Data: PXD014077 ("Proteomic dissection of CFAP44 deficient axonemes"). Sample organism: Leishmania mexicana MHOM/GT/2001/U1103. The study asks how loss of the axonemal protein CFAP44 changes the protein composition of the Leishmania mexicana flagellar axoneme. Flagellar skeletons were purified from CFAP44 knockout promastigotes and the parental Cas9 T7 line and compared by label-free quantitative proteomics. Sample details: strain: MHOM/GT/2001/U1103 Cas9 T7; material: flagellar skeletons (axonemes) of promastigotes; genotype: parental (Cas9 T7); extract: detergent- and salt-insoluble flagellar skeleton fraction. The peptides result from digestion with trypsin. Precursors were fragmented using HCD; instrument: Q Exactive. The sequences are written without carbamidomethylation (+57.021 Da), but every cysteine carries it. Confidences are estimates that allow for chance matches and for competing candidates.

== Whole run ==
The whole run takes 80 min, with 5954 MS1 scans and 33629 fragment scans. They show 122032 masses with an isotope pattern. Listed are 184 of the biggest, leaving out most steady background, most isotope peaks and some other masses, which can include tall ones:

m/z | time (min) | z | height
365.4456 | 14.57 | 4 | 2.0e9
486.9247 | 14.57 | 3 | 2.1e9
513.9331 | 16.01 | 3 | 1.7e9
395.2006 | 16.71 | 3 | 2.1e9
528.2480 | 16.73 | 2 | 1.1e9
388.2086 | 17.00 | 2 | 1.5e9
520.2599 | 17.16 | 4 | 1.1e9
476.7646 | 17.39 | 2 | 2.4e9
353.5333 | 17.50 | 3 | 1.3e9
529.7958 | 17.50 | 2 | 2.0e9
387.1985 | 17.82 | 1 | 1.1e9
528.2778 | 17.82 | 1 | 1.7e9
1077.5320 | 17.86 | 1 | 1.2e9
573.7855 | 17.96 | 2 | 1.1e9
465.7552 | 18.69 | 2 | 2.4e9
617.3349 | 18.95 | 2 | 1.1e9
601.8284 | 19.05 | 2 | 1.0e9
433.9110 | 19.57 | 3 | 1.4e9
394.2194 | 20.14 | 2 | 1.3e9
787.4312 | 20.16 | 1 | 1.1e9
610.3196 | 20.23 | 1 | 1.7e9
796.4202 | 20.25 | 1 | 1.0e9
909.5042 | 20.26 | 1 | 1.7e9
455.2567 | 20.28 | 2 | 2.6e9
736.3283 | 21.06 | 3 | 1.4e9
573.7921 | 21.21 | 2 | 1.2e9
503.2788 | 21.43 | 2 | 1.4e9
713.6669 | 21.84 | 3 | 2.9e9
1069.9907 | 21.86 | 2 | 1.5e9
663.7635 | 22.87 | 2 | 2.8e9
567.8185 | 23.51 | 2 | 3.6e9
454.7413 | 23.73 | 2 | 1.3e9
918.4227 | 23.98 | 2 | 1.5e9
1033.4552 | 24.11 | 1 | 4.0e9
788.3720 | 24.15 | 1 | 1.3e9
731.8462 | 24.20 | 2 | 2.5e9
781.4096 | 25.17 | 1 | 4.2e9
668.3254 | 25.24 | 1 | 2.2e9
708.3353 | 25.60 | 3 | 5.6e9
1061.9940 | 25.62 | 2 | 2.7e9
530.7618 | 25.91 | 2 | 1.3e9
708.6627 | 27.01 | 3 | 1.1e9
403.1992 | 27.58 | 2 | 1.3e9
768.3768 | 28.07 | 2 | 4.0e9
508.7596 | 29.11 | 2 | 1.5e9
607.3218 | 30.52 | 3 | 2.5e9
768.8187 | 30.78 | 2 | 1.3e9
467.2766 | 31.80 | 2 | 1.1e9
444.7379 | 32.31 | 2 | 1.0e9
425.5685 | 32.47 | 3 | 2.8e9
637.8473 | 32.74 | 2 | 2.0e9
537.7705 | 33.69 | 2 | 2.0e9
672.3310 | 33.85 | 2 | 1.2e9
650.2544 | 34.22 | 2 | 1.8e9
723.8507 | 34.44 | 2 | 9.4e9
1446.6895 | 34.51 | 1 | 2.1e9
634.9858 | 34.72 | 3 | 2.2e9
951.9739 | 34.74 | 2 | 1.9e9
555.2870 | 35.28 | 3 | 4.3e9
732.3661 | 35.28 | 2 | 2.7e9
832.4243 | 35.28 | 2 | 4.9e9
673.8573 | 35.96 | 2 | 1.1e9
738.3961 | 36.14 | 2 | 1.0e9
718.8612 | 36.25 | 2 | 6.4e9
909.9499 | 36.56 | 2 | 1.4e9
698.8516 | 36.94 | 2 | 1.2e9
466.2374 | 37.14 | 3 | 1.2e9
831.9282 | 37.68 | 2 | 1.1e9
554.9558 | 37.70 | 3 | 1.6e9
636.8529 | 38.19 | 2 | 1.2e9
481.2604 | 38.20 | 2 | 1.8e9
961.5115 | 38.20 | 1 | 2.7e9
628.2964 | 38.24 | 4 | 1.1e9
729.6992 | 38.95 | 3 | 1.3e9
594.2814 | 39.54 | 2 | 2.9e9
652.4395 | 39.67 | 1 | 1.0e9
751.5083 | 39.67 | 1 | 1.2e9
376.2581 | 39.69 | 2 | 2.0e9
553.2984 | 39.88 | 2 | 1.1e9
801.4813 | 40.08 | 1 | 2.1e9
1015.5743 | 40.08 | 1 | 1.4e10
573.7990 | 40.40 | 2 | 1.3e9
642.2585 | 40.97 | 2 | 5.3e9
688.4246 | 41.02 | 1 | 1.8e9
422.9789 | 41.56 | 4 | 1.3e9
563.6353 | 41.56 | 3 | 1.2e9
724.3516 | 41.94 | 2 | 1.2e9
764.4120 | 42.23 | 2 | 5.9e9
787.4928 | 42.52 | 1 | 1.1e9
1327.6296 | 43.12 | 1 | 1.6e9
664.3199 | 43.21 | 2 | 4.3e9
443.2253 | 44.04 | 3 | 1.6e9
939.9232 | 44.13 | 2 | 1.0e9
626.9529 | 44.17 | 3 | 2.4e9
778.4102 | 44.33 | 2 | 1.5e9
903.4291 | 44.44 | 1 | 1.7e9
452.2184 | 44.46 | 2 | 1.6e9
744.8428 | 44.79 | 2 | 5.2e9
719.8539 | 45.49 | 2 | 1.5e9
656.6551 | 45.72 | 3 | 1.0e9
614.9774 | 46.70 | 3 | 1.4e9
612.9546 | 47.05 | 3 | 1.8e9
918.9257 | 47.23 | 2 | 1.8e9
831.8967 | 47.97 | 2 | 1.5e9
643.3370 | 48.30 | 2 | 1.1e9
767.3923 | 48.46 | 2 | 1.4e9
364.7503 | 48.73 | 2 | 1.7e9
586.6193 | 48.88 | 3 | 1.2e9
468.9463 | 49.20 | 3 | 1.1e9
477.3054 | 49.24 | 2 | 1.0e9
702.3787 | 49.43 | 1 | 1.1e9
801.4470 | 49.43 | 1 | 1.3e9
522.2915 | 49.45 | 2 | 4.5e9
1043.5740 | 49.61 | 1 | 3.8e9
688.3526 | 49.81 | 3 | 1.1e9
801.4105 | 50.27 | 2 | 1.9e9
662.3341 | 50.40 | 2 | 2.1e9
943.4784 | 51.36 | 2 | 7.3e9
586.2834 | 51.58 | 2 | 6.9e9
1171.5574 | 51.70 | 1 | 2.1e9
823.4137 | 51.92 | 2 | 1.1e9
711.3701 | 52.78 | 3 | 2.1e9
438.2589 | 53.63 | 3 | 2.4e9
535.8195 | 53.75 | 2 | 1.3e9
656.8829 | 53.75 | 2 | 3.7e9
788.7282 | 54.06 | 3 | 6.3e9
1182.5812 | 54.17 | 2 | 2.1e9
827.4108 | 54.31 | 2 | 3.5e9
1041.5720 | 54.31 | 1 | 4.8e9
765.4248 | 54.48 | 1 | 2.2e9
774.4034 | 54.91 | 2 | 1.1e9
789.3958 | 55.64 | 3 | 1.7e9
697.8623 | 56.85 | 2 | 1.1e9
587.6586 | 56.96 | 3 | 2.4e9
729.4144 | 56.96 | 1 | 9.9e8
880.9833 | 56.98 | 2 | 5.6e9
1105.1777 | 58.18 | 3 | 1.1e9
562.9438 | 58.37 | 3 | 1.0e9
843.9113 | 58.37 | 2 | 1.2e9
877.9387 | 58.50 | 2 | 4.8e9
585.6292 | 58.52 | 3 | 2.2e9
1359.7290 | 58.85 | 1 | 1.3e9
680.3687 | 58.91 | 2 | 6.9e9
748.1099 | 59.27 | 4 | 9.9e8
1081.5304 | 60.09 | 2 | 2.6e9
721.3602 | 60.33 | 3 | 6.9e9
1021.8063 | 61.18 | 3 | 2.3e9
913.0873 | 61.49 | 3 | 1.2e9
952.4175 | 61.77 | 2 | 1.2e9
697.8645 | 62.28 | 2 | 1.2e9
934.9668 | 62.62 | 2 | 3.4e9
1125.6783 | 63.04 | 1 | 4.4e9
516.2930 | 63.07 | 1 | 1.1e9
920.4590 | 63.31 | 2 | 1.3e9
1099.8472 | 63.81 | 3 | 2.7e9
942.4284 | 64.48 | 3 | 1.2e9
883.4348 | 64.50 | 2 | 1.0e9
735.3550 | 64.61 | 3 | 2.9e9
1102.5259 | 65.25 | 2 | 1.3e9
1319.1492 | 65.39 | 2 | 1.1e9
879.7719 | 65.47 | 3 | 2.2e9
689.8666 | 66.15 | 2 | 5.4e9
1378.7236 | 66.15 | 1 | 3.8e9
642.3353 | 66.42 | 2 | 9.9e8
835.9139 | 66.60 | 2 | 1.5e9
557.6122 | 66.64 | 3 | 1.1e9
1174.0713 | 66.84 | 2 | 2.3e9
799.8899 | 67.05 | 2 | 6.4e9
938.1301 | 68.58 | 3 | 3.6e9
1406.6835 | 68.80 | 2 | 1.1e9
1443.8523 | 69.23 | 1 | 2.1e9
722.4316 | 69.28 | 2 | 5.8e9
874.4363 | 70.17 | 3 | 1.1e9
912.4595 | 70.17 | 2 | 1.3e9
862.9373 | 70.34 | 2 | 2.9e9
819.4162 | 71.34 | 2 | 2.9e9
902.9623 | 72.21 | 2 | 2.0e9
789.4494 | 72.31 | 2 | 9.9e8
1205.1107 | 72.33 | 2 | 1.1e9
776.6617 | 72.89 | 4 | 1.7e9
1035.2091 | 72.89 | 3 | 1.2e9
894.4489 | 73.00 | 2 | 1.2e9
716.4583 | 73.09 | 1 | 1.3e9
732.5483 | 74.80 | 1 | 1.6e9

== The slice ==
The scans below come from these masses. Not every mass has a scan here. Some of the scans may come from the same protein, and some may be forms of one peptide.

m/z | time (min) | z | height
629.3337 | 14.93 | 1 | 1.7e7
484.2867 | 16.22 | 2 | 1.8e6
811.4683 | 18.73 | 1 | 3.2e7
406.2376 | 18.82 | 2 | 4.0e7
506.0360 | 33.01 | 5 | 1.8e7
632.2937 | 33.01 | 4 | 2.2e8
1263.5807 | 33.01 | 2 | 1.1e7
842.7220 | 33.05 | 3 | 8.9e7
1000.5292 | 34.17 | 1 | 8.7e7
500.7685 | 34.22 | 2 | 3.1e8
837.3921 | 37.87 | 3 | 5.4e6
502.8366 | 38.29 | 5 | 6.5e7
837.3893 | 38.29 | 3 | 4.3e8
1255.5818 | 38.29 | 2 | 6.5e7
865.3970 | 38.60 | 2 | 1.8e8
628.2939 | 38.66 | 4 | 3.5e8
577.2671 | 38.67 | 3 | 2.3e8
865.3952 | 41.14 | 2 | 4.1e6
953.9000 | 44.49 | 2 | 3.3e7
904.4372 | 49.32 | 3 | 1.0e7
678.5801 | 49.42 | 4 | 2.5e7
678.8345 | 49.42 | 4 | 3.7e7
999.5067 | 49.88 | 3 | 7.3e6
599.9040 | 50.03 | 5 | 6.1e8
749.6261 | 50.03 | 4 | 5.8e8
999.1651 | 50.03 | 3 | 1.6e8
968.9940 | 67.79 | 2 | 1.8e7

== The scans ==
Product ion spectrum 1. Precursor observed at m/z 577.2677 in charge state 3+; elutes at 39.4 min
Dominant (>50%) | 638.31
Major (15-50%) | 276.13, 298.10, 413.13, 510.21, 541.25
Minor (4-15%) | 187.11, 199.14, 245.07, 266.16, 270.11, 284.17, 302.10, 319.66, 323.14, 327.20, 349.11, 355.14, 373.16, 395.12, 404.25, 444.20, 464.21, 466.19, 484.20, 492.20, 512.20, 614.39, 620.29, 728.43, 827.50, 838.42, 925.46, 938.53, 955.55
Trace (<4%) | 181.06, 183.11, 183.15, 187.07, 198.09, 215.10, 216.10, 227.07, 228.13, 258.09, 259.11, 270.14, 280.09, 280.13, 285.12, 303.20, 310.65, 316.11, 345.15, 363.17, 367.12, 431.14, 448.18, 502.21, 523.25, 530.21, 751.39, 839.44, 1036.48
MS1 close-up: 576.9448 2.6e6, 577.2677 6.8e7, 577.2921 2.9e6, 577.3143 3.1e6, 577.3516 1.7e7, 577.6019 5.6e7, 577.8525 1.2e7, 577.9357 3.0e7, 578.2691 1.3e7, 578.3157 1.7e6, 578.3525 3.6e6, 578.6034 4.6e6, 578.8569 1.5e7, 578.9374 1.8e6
Ranked matches:
  EGEDVFQSSLPPCHK [99%]
Marked peaks: 187.07 b2; 187.11 int DV-CO; 198.09 int QS-H2O; 215.10 int DV; 216.10 int QS; 227.07 int ED-H2O; 245.07 int ED; 258.09 int PC; 266.16 y2-H2O; 276.13 int FQ; 284.17 y2; 298.10 b3-H2O; 302.10 int GED; 319.66 y5++; 345.15 int FQS-H2O; 355.14 int PPC; 363.17 int FQS; 413.13 b4-H2O; 431.14 b4; 444.20 y3; 492.20 int PPCH; 502.21 a5; 512.20 b5-H2O; 523.25 y4-H2O; 530.21 b5; 541.25 y4; 638.31 y5; 751.39 y6; 838.42 y7; 925.46 y8; 1036.48 y9-NH3

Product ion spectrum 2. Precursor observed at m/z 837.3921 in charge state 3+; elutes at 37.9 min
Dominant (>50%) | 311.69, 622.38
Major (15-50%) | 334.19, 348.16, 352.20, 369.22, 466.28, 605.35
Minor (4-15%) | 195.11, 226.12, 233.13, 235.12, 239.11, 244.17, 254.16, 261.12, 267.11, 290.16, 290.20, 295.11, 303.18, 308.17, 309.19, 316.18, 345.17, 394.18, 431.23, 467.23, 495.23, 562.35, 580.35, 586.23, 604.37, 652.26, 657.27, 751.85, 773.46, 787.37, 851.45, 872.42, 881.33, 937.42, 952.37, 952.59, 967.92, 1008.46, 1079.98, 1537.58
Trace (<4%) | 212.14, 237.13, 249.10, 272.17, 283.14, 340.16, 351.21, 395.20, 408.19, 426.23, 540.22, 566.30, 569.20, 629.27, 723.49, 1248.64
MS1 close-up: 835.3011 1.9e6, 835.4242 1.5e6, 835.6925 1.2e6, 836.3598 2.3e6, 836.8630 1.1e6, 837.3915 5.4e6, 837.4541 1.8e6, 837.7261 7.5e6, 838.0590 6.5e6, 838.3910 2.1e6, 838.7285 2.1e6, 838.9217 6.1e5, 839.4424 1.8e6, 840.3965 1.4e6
Ranked matches:
  ITHPQGGMDAPYFEDNDPRPPR [90%]
Marked peaks: 195.11 int PP; 226.12 int PQ; 233.13 int PY-CO; 235.12 int HP; 239.11 int TH; 254.16 y2-H2O; 261.12 int PY; 272.17 y2; 283.14 int PQG; 303.18 y5-NH3++; 311.69 y5++; 334.19 b3-H2O; 340.16 int PQGG; 351.21 y3-H2O; 352.20 b3; 369.22 y3; 408.19 int PYF; 426.23 y7++; 586.23 int PQGGMD; 605.35 y5-NH3; 622.38 y5; 652.26 int PYFED; 751.85 y12++; 787.37 y13++; 851.45 y7; 937.42 b9; 1008.46 b10; 1079.98 y19++

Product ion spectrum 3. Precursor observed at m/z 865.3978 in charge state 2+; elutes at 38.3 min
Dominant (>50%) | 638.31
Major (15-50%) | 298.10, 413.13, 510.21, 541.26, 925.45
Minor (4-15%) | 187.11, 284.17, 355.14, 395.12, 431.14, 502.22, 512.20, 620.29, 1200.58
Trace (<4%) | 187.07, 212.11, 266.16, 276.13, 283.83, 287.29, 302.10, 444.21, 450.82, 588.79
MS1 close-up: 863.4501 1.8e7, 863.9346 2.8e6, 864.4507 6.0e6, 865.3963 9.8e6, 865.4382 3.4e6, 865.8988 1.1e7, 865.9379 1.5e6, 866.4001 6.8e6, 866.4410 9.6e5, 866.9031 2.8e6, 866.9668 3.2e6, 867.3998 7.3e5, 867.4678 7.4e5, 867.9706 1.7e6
The same neutral mass as scan 1, at another charge. Recurring here: scan 1's b2, b4, y2, y3, y4, y5 and y8.
Ranked matches:
  EGEDVFQSSLPPCHK [99%]
Marked peaks: 187.07 b2; 266.16 y2-H2O; 284.17 y2; 298.10 b3-H2O; 302.10 int GED; 355.14 int PPC; 413.13 b4-H2O; 431.14 b4; 444.21 y3; 512.20 b5-H2O; 541.26 y4; 638.31 y5; 925.45 y8; 1200.58 y10

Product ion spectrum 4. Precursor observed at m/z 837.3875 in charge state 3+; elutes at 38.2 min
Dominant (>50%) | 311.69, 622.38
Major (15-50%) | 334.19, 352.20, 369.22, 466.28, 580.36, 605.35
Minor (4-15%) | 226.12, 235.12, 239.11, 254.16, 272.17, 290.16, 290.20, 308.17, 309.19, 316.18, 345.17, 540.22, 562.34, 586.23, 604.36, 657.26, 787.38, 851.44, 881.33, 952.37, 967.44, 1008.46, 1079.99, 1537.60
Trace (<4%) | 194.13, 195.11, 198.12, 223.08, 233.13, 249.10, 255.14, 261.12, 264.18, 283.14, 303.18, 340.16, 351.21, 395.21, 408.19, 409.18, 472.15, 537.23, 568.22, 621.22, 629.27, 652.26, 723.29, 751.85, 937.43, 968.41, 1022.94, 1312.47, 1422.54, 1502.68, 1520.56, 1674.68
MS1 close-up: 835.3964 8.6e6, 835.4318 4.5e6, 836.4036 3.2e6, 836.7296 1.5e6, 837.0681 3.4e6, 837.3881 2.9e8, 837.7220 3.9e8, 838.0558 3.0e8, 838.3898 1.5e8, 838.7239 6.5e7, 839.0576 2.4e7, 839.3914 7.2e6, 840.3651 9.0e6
Same precursor as scan 2 and at about the same time. Shared peaks include scan 2's y2, y3, y5, y5++, y7, y12++, y13++ and y19++.
Ranked matches:
  ITHPQGGMDAPYFEDNDPRPPR [90%]
Marked peaks: 195.11 int PP; 198.12 int PQ-CO; 226.12 int PQ; 233.13 int PY-CO; 235.12 int HP; 239.11 int TH; 254.16 y2-H2O; 255.14 y2-NH3; 261.12 int PY; 272.17 y2; 283.14 int PQG; 303.18 y5-NH3++; 311.69 y5++; 334.19 b3-H2O; 340.16 int PQGG; 351.21 y3-H2O; 352.20 b3; 369.22 y3; 408.19 int PYF; 537.23 int PYFE; 586.23 int PQGGMD; 605.35 y5-NH3; 622.38 y5; 652.26 int PYFED; 751.85 y12++; 787.38 y13++; 851.44 y7; 937.43 b9; 967.44 y17++; 1008.46 b10; 1022.94 y18-NH3++; 1079.99 y19++

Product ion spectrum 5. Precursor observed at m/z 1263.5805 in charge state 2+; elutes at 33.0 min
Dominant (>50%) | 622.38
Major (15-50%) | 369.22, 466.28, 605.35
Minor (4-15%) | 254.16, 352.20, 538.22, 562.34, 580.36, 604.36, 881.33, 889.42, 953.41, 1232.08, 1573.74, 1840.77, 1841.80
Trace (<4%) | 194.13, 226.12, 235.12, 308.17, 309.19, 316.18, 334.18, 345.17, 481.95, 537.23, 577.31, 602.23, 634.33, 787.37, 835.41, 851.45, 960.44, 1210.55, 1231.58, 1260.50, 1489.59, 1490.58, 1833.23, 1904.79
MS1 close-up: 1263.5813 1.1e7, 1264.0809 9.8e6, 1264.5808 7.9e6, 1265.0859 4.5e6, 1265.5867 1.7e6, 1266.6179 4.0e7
Compared with scan 2, the neutral mass is about 15.99 Da heavier. Shared peaks include scan 2's b3, y3, y5, y7 and y13++. Moved by the same mass: scan 2's b9 to 953.41.
Ranked matches:
  ITHPQGGM(+15.99)DAPYFEDNDPRPPR [90%]
Marked peaks: 226.12 int PQ; 235.12 int HP; 254.16 y2-H2O; 334.18 b3-H2O; 352.20 b3; 369.22 y3; 577.31 b5; 605.35 y5-NH3; 622.38 y5; 634.33 b6; 787.37 y13++; 851.45 y7; 889.42 b9-CH4SO; 953.41 b9; 1231.58 prec-CH4SO++; 1573.74 y13; 1840.77 b17-CH4SO; 1904.79 b17

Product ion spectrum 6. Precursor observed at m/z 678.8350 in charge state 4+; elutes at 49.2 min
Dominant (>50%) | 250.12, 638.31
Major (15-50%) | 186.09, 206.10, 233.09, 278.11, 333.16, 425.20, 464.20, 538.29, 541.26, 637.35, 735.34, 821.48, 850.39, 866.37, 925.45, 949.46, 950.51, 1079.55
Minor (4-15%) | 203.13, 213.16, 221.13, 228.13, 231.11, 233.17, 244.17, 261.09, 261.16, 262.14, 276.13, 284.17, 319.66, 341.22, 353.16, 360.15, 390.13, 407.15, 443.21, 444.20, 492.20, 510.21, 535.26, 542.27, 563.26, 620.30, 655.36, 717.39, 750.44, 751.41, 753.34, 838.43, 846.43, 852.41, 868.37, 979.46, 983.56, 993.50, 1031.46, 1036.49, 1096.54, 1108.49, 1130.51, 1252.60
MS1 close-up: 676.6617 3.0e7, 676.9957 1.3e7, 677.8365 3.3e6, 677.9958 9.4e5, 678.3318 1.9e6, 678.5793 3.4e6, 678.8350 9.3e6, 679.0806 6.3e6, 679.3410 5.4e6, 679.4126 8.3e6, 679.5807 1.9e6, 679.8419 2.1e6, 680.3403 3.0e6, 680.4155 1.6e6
Ranked matches:
  MFGQVPPPKEGEDVFQSSLPPCHK with an M+1 precursor [90%]
Marked peaks: 284.17 y2; 319.66 y5++; 333.16 int FGQ; 444.20 y3; 464.20 b4; 492.20 int PPCH; 541.26 y4; 563.26 b5; 638.31 y5; 838.43 y7; 925.45 y8; 1036.49 y9-NH3

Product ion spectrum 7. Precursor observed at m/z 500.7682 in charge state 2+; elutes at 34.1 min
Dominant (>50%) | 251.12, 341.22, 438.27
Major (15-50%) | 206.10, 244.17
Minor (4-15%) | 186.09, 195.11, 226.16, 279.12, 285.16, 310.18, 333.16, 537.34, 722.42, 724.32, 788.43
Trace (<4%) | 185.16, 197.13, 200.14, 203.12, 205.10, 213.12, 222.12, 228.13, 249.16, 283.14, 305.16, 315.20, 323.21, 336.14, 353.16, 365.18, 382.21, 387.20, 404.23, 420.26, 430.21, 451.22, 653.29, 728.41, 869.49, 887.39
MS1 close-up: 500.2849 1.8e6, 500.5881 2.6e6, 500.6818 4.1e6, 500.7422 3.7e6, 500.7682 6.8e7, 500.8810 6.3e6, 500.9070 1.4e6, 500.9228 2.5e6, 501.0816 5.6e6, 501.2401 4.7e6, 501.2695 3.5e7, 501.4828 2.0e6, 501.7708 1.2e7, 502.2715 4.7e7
Ranked matches:
  MFGQVPPPK [99%]
Marked peaks: 186.09 int GQ; 195.11 int PP; 197.13 int VP; 200.14 int QV-CO; 205.10 int FG; 226.16 y2-H2O; 228.13 int QV; 244.17 y2; 251.12 a2; 279.12 b2; 285.16 int GQV; 323.21 y3-H2O; 333.16 int FGQ; 336.14 b3; 341.22 y3; 382.21 int GQVP; 420.26 y4-H2O; 438.27 y4; 537.34 y5; 722.42 y7; 869.49 y8

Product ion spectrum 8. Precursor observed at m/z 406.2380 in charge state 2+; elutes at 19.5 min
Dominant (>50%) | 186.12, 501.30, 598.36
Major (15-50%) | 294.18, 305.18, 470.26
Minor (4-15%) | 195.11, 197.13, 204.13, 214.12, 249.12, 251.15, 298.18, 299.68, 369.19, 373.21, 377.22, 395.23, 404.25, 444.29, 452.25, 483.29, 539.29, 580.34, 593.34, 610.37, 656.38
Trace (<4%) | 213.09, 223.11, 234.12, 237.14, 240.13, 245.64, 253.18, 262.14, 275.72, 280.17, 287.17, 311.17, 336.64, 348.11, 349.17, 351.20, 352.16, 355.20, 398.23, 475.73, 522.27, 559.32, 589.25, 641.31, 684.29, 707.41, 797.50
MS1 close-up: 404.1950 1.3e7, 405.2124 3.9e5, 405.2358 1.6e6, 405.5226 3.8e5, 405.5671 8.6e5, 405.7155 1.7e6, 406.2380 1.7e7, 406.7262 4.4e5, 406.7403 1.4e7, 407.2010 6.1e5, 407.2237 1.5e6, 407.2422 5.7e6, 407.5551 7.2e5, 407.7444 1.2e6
Ranked matches:
  NVPPVTGK [99%]
Marked peaks: 186.12 a2; 195.11 int PP; 197.13 int VP; 204.13 y2; 214.12 b2; 251.15 y5++; 287.17 y3-H2O; 294.18 int VPP; 298.18 int PVT; 299.68 y6++; 305.18 y3; 311.17 b3; 355.20 int PVTG; 395.23 int PPVT; 404.25 y4; 452.25 int PPVTG; 483.29 y5-H2O; 501.30 y5; 580.34 y6-H2O; 598.36 y6

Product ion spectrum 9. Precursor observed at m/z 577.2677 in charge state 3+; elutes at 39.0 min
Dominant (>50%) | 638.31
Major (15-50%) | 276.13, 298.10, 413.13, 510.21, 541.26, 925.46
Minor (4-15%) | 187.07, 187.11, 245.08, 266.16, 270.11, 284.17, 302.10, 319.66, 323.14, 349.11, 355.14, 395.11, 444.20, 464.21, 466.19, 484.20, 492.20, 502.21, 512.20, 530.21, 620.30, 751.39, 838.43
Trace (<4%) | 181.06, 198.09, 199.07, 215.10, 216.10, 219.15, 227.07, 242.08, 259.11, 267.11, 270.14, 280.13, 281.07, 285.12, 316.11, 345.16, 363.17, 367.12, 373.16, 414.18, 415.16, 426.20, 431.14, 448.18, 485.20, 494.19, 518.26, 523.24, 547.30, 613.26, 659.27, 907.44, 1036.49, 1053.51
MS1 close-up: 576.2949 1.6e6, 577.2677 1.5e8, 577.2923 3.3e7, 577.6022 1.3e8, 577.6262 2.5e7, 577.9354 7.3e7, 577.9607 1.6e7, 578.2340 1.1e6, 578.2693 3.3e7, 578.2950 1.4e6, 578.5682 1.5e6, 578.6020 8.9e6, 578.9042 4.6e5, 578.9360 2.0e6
The same precursor as scan 1 and at about the same time. Recurring here: that scan's b5, y2, y3, y4, y5, y5++, y6 and y8.
Ranked matches:
  EGEDVFQSSLPPCHK [99%]
Marked peaks: 187.07 b2; 187.11 int DV-CO; 198.09 int QS-H2O; 215.10 int DV; 216.10 int QS; 227.07 int ED-H2O; 245.08 int ED; 266.16 y2-H2O; 276.13 int FQ; 284.17 y2; 298.10 b3-H2O; 302.10 int GED; 319.66 y5++; 345.16 int FQS-H2O; 355.14 int PPC; 363.17 int FQS; 413.13 b4-H2O; 431.14 b4; 444.20 y3; 492.20 int PPCH; 502.21 a5; 512.20 b5-H2O; 518.26 y9-H2O++; 523.24 y4-H2O; 530.21 b5; 541.26 y4; 638.31 y5; 659.27 b6-H2O; 751.39 y6; 907.44 y8-H2O; 925.46 y8; 1036.49 y9-NH3; 1053.51 y9

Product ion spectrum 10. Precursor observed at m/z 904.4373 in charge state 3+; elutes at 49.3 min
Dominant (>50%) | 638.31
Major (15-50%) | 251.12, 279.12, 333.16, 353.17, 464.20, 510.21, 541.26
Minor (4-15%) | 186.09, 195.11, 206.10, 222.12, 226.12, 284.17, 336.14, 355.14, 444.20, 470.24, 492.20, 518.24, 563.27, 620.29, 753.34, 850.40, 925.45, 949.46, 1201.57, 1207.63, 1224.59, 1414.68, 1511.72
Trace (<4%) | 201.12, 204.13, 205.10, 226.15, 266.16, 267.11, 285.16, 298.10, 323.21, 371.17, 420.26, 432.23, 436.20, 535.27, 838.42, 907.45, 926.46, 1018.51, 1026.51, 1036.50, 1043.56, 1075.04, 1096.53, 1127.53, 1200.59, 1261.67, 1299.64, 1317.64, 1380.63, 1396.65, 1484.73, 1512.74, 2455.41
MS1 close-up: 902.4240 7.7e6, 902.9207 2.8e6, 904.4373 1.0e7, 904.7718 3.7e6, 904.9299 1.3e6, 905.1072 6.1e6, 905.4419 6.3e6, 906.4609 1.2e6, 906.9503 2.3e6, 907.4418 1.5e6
Compared with scan 1, the neutral mass is about 981.51 Da heavier. Recurring here: scan 1's y2, y3, y4, y5, y7 and y8. Moved by the same mass: scan 1's b5 to 1511.72 (b14 here).
Ranked matches:
  MFGQVPPPKEGEDVFQSSLPPCHK [99%]
Marked peaks: 186.09 int GQ; 195.11 int PP; 201.12 int SL; 205.10 int FG; 226.15 int PK; 251.12 a2; 266.16 y2-H2O; 279.12 b2; 284.17 y2; 285.16 int GQV; 298.10 int CH; 323.21 int PPK; 333.16 int FGQ; 336.14 b3; 355.14 int PPC; 420.26 int PPPK; 432.23 int FGQV; 444.20 y3; 464.20 b4; 492.20 int PPCH; 535.27 a5; 541.26 y4; 563.27 b5; 638.31 y5; 838.42 y7; 907.45 y8-H2O; 925.45 y8; 1026.51 y18++; 1036.50 y9-NH3; 1075.04 y19++; 1200.59 y10; 1299.64 y11; 1396.65 y12-H2O; 1414.68 y12; 1511.72 b14

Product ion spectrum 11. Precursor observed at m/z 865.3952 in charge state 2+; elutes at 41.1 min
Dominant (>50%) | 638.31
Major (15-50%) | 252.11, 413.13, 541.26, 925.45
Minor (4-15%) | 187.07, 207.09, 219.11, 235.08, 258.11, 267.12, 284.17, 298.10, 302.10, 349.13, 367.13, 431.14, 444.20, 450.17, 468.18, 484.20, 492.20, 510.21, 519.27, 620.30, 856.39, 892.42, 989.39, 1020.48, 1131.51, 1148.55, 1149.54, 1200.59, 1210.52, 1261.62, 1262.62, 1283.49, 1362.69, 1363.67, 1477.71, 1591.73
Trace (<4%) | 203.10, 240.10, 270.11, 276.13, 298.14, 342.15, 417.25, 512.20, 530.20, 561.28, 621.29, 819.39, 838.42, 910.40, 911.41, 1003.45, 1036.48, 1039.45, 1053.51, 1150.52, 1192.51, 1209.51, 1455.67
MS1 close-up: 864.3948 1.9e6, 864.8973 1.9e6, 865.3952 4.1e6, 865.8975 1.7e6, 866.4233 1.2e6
Same precursor as scan 3, but 3 min later. Shared peaks include that scan's b2, b4, y2, y3, y4, y5, y8 and y10.
Ranked matches:
  EGEDVFQSSLPPCHK [99%]
Marked peaks: 187.07 b2; 284.17 y2; 298.10 b3-H2O; 302.10 int GED; 413.13 b4-H2O; 431.14 b4; 444.20 y3; 492.20 int PPCH; 512.20 b5-H2O; 530.20 b5; 541.26 y4; 621.29 y5-NH3; 638.31 y5; 838.42 y7; 856.39 prec-H2O++; 925.45 y8; 1036.48 y9-NH3; 1053.51 y9; 1200.59 y10
Likely interfering peptide: HNDTIQQSMQELER, 2+, precursor 864.90. Ions: 252.11 b2; 367.13 b3; 417.25 y3; 468.18 b4; 892.42 y7; 1020.48 y8; 1261.62 y10

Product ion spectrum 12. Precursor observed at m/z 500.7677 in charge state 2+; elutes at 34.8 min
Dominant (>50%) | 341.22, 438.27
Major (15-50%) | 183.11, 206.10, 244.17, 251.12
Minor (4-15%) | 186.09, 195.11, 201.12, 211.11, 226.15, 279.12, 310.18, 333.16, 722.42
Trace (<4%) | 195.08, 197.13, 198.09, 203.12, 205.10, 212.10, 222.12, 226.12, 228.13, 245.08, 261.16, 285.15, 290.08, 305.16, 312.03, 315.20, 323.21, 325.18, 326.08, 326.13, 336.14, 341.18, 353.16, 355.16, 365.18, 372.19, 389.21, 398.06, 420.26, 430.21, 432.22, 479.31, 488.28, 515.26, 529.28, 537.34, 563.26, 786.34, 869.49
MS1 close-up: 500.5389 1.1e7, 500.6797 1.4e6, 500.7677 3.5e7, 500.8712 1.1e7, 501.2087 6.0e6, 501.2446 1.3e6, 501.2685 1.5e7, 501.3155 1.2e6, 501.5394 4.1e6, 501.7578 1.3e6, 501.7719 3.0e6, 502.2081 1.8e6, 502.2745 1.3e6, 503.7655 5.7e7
The same precursor as scan 7. Shared peaks include scan 7's b2, b3, y2, y3, y4, y5, y7 and y8.
Ranked matches:
  MFGQVPPPK [99%]
Marked peaks: 186.09 int GQ; 195.11 int PP; 197.13 int VP; 205.10 int FG; 226.15 y2-H2O; 228.13 int QV; 244.17 y2; 251.12 a2; 279.12 b2; 285.15 int GQV; 323.21 y3-H2O; 325.18 int QVP; 333.16 int FGQ; 336.14 b3; 341.22 y3; 420.26 y4-H2O; 432.22 int FGQV; 438.27 y4; 537.34 y5; 563.26 b5; 722.42 y7; 869.49 y8

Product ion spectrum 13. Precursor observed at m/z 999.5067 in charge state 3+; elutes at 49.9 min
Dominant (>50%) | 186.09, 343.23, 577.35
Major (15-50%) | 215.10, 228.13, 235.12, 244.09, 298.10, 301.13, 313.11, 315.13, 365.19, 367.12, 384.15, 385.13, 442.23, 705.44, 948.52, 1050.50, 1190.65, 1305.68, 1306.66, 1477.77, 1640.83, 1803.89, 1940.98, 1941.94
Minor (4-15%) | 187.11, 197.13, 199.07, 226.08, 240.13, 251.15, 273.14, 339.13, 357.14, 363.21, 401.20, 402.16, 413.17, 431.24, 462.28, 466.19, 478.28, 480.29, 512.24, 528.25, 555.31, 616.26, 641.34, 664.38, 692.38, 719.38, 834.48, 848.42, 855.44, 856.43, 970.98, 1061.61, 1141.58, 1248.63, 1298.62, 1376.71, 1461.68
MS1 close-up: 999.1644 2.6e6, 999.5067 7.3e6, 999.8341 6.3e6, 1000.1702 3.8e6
Ranked matches:
  ANESVDVLN(+0.98)LHYYTADELNEKPHPVK [75%]
  ANESVDVLNLHYYTADELNEKPHPVK with an M+1 precursor [15%]
Marked peaks (best match): 186.09 b2; 187.11 int SV; 197.13 int PV; 215.10 int VD; 226.08 int NE-H2O; 228.13 int LN; 235.12 int PH; 244.09 int NE; 251.15 int LH; 273.14 int HY-CO; 298.10 b3-NH3; 301.13 int HY; 315.13 b3; 343.23 y3; 363.21 int KPH; 384.15 b4-H2O; 385.13 b4-NH3; 401.20 int SVDV; 402.16 b4; 431.24 int PHPV; 462.28 y4-H2O; 480.29 y4; 577.35 y5; 616.26 b6; 705.44 y6; 834.48 y7; 948.52 y8; 970.98 y16++; 1061.61 y9; 1141.58 y19++; 1190.65 y10; 1248.63 y21++; 1305.68 y11; 1376.71 y12; 1477.77 y13; 1640.83 y14; 1803.89 y15

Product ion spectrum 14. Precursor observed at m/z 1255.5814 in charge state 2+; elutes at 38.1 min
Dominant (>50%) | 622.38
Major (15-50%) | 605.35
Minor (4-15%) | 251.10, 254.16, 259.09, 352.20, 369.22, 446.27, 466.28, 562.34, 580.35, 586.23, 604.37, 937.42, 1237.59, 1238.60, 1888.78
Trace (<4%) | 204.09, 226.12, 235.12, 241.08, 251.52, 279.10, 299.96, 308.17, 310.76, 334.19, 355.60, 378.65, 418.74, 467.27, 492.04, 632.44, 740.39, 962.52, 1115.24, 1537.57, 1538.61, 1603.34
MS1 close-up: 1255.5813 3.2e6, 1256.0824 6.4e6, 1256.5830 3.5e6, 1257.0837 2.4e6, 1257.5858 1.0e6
Same neutral mass as scan 2, in a different charge state and at about the same time. The peaks in common include that scan's b3, b9, y3 and y5.
Ranked matches:
  ITHPQGGMDAPYFEDNDPRPPR [60%]
Marked peaks: 226.12 int PQ; 235.12 int HP; 254.16 y2-H2O; 334.19 b3-H2O; 352.20 b3; 369.22 y3; 586.23 int PQGGMD; 605.35 y5-NH3; 622.38 y5; 937.42 b9; 1888.78 b17

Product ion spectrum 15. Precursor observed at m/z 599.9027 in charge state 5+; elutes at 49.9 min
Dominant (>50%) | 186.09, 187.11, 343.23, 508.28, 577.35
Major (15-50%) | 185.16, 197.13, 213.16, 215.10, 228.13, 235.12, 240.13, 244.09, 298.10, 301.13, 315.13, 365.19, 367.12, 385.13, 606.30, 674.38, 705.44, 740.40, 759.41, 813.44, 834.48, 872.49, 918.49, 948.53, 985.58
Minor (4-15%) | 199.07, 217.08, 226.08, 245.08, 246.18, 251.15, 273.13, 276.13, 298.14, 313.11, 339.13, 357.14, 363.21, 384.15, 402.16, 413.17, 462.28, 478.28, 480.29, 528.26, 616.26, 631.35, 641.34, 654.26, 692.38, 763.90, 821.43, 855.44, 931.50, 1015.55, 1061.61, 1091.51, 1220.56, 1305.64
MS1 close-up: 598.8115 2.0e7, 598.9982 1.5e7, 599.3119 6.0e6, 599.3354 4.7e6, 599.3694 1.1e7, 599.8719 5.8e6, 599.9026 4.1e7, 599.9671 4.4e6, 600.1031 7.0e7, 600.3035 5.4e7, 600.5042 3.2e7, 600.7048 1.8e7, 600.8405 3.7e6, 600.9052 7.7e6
Ranked matches:
  ANESVDVLNLHYYTADELNEKPHPVK [90%]
Marked peaks: 186.09 b2; 246.18 y2; 298.10 b3-NH3; 315.13 b3; 343.23 y3; 363.21 int KPH; 365.19 int NLH; 384.15 b4-H2O; 385.13 b4-NH3; 402.16 b4; 462.28 y4-H2O; 478.28 int LNLH; 480.29 y4; 528.26 int NLHY; 577.35 y5; 616.26 b6; 705.44 y6; 834.48 y7; 931.50 y8-NH3; 948.53 y8; 1061.61 y9

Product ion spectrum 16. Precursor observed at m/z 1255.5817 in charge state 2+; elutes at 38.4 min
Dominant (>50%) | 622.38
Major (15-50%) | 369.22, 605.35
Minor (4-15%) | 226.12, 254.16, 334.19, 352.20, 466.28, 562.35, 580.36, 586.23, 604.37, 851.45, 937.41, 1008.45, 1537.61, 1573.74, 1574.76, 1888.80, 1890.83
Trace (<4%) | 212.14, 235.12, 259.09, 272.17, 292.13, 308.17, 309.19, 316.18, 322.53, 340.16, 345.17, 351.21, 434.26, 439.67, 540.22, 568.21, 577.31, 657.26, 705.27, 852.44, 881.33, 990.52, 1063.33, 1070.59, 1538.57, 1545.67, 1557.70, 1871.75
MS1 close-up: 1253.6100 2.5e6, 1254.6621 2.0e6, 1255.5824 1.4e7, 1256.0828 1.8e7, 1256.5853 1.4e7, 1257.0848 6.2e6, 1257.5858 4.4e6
Same neutral mass as scan 2, in a different charge state. Recurring here: scan 2's b3, b9, b10, y2, y3, y5 and y7.
Ranked matches:
  ITHPQGGMDAPYFEDNDPRPPR [90%]
Marked peaks: 226.12 int PQ; 235.12 int HP; 254.16 y2-H2O; 272.17 y2; 334.19 b3-H2O; 340.16 int PQGG; 351.21 y3-H2O; 352.20 b3; 369.22 y3; 577.31 b5; 586.23 int PQGGMD; 605.35 y5-NH3; 622.38 y5; 851.45 y7; 937.41 b9; 1008.45 b10; 1573.74 y13; 1871.75 b17-NH3; 1888.80 b17

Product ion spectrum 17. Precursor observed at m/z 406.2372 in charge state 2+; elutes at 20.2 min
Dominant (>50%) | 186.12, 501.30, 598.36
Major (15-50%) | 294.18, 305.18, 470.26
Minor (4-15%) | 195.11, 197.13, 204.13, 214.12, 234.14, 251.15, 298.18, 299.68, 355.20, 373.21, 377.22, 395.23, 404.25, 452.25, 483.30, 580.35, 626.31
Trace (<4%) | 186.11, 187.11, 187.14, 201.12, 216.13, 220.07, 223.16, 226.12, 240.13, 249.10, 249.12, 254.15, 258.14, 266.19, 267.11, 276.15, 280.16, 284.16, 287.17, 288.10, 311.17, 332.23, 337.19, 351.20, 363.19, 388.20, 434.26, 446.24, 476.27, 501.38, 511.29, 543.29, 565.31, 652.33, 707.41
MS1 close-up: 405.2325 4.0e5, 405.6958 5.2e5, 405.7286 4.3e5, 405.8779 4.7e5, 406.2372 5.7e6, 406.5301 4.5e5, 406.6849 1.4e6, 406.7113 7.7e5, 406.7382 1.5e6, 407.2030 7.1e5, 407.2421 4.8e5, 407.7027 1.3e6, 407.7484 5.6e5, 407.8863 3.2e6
The same precursor as scan 8. The peaks in common include that scan's b3, y2, y3, y4, y5, y5++, y6 and y6++.
Ranked matches:
  NVPPVTGK [99%]
Marked peaks: 186.12 a2; 187.11 y2-NH3; 195.11 int PP; 197.13 int VP; 201.12 int VT; 204.13 y2; 214.12 b2; 240.13 int VTG-H2O; 251.15 y5++; 258.14 int VTG; 280.16 int PVT-H2O; 287.17 y3-H2O; 294.18 int VPP; 298.18 int PVT; 299.68 y6++; 305.18 y3; 311.17 b3; 355.20 int PVTG; 395.23 int PPVT; 404.25 y4; 452.25 int PPVTG; 483.30 y5-H2O; 501.30 y5; 580.35 y6-H2O; 598.36 y6

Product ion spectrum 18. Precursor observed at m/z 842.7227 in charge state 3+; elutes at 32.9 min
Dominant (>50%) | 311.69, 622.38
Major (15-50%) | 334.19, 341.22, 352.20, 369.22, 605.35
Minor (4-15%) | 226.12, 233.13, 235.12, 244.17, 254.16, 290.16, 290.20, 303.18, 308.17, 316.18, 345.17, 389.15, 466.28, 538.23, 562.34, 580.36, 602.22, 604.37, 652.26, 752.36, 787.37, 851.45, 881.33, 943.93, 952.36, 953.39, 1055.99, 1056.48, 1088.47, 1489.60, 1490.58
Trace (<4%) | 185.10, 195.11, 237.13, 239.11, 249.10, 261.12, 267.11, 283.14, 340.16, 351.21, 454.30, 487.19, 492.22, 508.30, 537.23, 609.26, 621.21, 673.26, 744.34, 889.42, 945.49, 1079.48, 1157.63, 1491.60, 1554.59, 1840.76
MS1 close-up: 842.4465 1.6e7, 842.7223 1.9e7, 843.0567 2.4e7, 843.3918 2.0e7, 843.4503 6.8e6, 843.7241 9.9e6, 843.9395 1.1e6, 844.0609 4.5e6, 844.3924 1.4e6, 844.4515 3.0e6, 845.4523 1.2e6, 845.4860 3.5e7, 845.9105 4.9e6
The same neutral mass as scan 5, in a different charge state and at about the same time. Recurring here: scan 5's b3, y3, y5, y7 and y13++.
Ranked matches:
  ITHPQGGM(+15.99)DAPYFEDNDPRPPR [60%]
Marked peaks: 195.11 int PP; 226.12 int PQ; 233.13 int PY-CO; 235.12 int HP; 239.11 int TH; 254.16 y2-H2O; 261.12 int PY; 283.14 int PQG; 303.18 y5-NH3++; 311.69 y5++; 334.19 b3-H2O; 340.16 int PQGG; 351.21 y3-H2O; 352.20 b3; 369.22 y3; 487.19 int PQGGM(+15.99); 508.30 y4-NH3; 537.23 int PYFE; 602.22 int PQGGM(+15.99)D; 605.35 y5-NH3; 622.38 y5; 652.26 int PYFED; 787.37 y13++; 851.45 y7; 889.42 b9-CH4SO; 1079.48 b19++

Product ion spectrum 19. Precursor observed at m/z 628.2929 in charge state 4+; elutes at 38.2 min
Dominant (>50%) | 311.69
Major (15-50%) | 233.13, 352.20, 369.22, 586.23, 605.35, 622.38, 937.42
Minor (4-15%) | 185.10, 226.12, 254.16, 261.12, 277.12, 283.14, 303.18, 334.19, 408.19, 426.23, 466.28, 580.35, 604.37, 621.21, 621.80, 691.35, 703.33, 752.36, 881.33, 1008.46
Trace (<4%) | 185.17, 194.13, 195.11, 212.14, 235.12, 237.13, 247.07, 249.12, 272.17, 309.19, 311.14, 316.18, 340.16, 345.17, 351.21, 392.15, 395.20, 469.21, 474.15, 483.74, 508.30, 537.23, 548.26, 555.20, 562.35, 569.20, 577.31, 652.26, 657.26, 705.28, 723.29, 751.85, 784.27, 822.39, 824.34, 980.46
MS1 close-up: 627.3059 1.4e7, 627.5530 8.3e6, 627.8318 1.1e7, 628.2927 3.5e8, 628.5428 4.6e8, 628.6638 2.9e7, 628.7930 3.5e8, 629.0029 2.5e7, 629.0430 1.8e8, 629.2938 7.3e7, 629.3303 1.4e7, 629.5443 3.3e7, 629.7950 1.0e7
The same neutral mass as scan 4, at another charge and at about the same time. The peaks in common include that scan's b3, b9, b10, y2, y3, y5, y5++ and y12++.
Ranked matches:
  ITHPQGGMDAPYFEDNDPRPPR [99%]
Marked peaks: 195.11 int PP; 226.12 int PQ; 233.13 int PY-CO; 235.12 int HP; 247.07 int MD; 249.12 int FE-CO; 254.16 y2-H2O; 261.12 int PY; 272.17 y2; 277.12 int FE; 283.14 int YF-CO; 303.18 y5-NH3++; 311.14 int YF; 311.69 y5++; 334.19 b3-H2O; 340.16 int PQGG; 351.21 y3-H2O; 352.20 b3; 369.22 y3; 408.19 int PYF; 426.23 y7++; 469.21 b9++; 474.15 int EDND; 483.74 y8++; 508.30 y4-NH3; 537.23 int PYFE; 548.26 y9++; 555.20 int YFED; 577.31 b5; 586.23 int PQGGMD; 605.35 y5-NH3; 621.80 y10++; 622.38 y5; 652.26 int PYFED; 691.35 b7; 703.33 y11++; 751.85 y12++; 752.36 y12++ iso1; 822.39 b8; 937.42 b9; 980.46 a10; 1008.46 b10

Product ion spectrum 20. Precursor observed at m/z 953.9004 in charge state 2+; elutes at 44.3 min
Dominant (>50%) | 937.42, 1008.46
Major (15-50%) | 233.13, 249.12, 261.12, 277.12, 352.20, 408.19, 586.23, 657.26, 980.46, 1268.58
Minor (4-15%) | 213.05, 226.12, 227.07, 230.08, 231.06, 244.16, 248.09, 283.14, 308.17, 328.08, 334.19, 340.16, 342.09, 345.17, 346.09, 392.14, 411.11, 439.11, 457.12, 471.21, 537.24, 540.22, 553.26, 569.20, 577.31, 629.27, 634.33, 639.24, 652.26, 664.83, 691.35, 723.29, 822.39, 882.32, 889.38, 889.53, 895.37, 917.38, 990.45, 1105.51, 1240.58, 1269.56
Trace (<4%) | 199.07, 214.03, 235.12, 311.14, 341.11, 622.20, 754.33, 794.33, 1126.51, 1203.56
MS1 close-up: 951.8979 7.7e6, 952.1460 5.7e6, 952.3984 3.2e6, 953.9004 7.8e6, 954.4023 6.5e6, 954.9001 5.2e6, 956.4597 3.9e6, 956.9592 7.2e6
Compared with scan 4, the neutral mass is about 603.35 Da lighter. Shared peaks include scan 4's b3, b9 and b10. Shifted by that mass: that scan's y7 to 248.09 (y2 here).
Ranked matches:
  ITHPQGGMDAPYFEDND [99%]
Marked peaks: 230.08 y2-H2O; 231.06 y2-NH3; 248.09 y2; 283.14 int PQG; 334.19 b3-H2O; 340.16 int PQGG; 346.09 y3-NH3; 352.20 b3; 392.14 int FED; 408.19 int PYF; 537.24 int PYFE; 553.26 b11++; 577.31 b5; 586.23 int PQGGMD; 622.20 y5-NH3; 634.33 b6; 652.26 int PYFED; 691.35 b7; 822.39 b8; 882.32 y7-NH3; 937.42 b9; 980.46 a10; 990.45 b10-H2O; 1008.46 b10; 1105.51 b11; 1240.58 a12; 1268.58 b12

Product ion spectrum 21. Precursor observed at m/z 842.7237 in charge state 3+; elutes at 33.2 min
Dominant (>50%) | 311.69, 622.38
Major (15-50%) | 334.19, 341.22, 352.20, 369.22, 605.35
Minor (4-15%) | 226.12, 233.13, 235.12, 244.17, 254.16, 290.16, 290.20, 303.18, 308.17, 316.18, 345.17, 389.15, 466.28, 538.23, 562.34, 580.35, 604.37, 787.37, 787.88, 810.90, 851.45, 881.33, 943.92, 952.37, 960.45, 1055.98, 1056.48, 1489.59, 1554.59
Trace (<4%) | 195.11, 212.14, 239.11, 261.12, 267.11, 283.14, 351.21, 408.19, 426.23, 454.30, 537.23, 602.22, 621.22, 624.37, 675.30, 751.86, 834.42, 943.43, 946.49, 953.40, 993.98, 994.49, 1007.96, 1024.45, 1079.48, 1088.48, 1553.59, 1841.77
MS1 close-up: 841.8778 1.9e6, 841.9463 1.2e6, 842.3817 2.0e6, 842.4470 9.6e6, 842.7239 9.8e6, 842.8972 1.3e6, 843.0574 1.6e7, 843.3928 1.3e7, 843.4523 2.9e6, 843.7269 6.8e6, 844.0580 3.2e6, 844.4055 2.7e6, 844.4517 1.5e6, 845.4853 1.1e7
The same neutral mass as scan 5, in a different charge state and at about the same time. Shared peaks include scan 5's b3, y3, y5, y7 and y13++.
Ranked matches:
  ITHPQGGM(+15.99)DAPYFEDNDPRPPR [90%]
Marked peaks: 195.11 int PP; 226.12 int PQ; 233.13 int PY-CO; 235.12 int HP; 239.11 int TH; 254.16 y2-H2O; 261.12 int PY; 283.14 int PQG; 303.18 y5-NH3++; 311.69 y5++; 334.19 b3-H2O; 351.21 y3-H2O; 352.20 b3; 369.22 y3; 408.19 int PYF; 426.23 y7++; 537.23 int PYFE; 602.22 int PQGGM(+15.99)D; 605.35 y5-NH3; 622.38 y5; 751.86 y12++; 787.37 y13++; 787.88 y13++ iso1; 834.42 y7-NH3; 851.45 y7; 960.45 b10-CH4SO; 1024.45 b10

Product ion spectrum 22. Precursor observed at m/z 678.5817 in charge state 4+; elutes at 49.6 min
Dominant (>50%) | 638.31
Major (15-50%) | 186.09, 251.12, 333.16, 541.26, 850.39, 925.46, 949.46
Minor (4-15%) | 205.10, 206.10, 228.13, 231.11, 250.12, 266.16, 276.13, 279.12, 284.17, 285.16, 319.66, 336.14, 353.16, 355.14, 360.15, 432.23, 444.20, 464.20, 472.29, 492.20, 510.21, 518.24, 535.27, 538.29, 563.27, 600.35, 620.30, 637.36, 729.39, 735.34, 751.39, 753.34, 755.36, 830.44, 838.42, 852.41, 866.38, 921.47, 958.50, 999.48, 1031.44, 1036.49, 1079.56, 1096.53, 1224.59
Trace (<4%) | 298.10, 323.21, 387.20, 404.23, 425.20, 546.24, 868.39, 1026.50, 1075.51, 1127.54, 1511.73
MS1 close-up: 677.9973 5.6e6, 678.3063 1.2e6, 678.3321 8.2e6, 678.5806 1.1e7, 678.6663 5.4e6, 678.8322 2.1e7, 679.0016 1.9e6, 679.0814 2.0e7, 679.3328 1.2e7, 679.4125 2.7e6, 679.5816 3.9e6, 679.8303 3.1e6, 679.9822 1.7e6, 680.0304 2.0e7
The same neutral mass as scan 10, at another charge and at about the same time. Recurring here: that scan's b14, y2, y3, y4, y5, y7, y8 and y18++.
Ranked matches:
  MFGQVPPPKEGEDVFQSSLPPCHK [99%]
Marked peaks: 186.09 int GQ; 205.10 int FG; 228.13 int QV; 251.12 a2; 266.16 y2-H2O; 276.13 int FQ; 279.12 b2; 284.17 y2; 285.16 int GQV; 298.10 int CH; 319.66 y5++; 323.21 int PPK; 333.16 int FGQ; 336.14 b3; 355.14 int PPC; 444.20 y3; 464.20 b4; 492.20 int PPCH; 541.26 y4; 563.27 b5; 638.31 y5; 751.39 y6; 838.42 y7; 925.46 y8; 1026.50 y18++; 1036.49 y9-NH3; 1511.73 b14

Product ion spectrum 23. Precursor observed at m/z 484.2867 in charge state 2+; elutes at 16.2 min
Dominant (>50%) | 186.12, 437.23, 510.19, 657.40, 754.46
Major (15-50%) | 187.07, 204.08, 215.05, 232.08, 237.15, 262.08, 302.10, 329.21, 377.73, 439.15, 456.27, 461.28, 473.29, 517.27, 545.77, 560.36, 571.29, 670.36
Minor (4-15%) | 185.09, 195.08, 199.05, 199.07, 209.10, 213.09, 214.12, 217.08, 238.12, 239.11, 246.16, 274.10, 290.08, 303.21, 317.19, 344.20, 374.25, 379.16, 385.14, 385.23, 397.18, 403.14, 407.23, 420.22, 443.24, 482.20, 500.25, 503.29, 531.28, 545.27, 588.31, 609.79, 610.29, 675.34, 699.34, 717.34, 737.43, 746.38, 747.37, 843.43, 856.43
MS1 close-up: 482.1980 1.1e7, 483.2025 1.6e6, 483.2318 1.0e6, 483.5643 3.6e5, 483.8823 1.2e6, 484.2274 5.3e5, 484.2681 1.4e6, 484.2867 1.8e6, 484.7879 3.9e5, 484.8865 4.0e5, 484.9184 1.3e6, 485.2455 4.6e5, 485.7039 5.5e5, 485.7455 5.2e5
Compared with scan 8, the neutral mass is about 156.10 Da heavier. Recurring here: that scan's b2. Moved by the same mass, divided by the ion's charge: scan 8's y3 to 461.28 (y4 here), y5 to 657.40 (y6 here), y5++ to 329.21 (y6++ here), y6 to 754.46 (y7 here), y6++ to 377.73 (y7++ here).
Ranked matches:
  NVPPVTGKR [99%]
Marked peaks: 186.12 a2; 214.12 b2; 303.21 y2; 329.21 y6++; 377.73 y7++; 461.28 y4; 657.40 y6; 737.43 y7-NH3; 754.46 y7

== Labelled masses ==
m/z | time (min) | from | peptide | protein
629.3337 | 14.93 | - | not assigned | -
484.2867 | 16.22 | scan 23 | NVPPVTGKR | Flagellum targeting protein kharon1 (E9AU20)
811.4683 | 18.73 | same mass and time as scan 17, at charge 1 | NVPPVTGK | Flagellum targeting protein kharon1 (E9AU20)
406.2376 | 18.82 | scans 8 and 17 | NVPPVTGK | Flagellum targeting protein kharon1 (E9AU20)
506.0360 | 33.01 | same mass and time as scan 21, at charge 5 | ITHPQGGM(+15.99)DAPYFEDNDPRPPR | Flagellum targeting protein kharon1 (E9AU20)
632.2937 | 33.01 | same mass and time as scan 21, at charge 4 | ITHPQGGM(+15.99)DAPYFEDNDPRPPR | Flagellum targeting protein kharon1 (E9AU20)
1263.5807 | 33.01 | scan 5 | ITHPQGGM(+15.99)DAPYFEDNDPRPPR | Flagellum targeting protein kharon1 (E9AU20)
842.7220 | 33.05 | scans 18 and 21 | ITHPQGGM(+15.99)DAPYFEDNDPRPPR | Flagellum targeting protein kharon1 (E9AU20)
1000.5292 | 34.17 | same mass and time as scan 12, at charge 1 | MFGQVPPPK | Flagellum targeting protein kharon1 (E9AU20)
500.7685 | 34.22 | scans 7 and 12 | MFGQVPPPK | Flagellum targeting protein kharon1 (E9AU20)
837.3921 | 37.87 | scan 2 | ITHPQGGMDAPYFEDNDPRPPR | Flagellum targeting protein kharon1 (E9AU20)
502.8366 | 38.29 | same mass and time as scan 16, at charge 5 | ITHPQGGMDAPYFEDNDPRPPR | Flagellum targeting protein kharon1 (E9AU20)
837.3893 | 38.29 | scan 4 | ITHPQGGMDAPYFEDNDPRPPR | Flagellum targeting protein kharon1 (E9AU20)
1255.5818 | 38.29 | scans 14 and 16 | ITHPQGGMDAPYFEDNDPRPPR | Flagellum targeting protein kharon1 (E9AU20)
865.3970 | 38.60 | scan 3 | EGEDVFQSSLPPCHK | Flagellum targeting protein kharon1 (E9AU20)
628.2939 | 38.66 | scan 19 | ITHPQGGMDAPYFEDNDPRPPR | Flagellum targeting protein kharon1 (E9AU20)
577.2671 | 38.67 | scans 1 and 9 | EGEDVFQSSLPPCHK | Flagellum targeting protein kharon1 (E9AU20)
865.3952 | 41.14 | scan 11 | EGEDVFQSSLPPCHK | Flagellum targeting protein kharon1 (E9AU20)
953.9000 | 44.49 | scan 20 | ITHPQGGMDAPYFEDND | Flagellum targeting protein kharon1 (E9AU20)
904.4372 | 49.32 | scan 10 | MFGQVPPPKEGEDVFQSSLPPCHK | Flagellum targeting protein kharon1 (E9AU20)
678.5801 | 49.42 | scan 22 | MFGQVPPPKEGEDVFQSSLPPCHK | Flagellum targeting protein kharon1 (E9AU20)
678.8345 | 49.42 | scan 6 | MFGQVPPPKEGEDVFQSSLPPCHK with an M+1 precursor | Flagellum targeting protein kharon1 (E9AU20)
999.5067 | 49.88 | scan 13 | ANESVDVLN(+0.98)LHYYTADELNEKPHPVK (uncertain) | Flagellum targeting protein kharon1 (E9AU20)
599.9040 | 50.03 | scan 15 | ANESVDVLNLHYYTADELNEKPHPVK | Flagellum targeting protein kharon1 (E9AU20)
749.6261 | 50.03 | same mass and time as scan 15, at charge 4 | ANESVDVLNLHYYTADELNEKPHPVK | Flagellum targeting protein kharon1 (E9AU20)
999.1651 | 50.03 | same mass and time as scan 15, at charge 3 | ANESVDVLNLHYYTADELNEKPHPVK | Flagellum targeting protein kharon1 (E9AU20)
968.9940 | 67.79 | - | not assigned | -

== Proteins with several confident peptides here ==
- Scans 1, 2, 3, 4, 5, 6, 7, 8, 9, 10, 11, 12, 13, 15, 16, 17, 19, 20, 21, 22 and 23: 8 peptides of Flagellum targeting protein kharon1 (LMXM_36_5850, E9AU20). These scans cover residues 191-221, 232-255 and 260-285 of its 520 residues. Scans 14 and 18 may belong here too.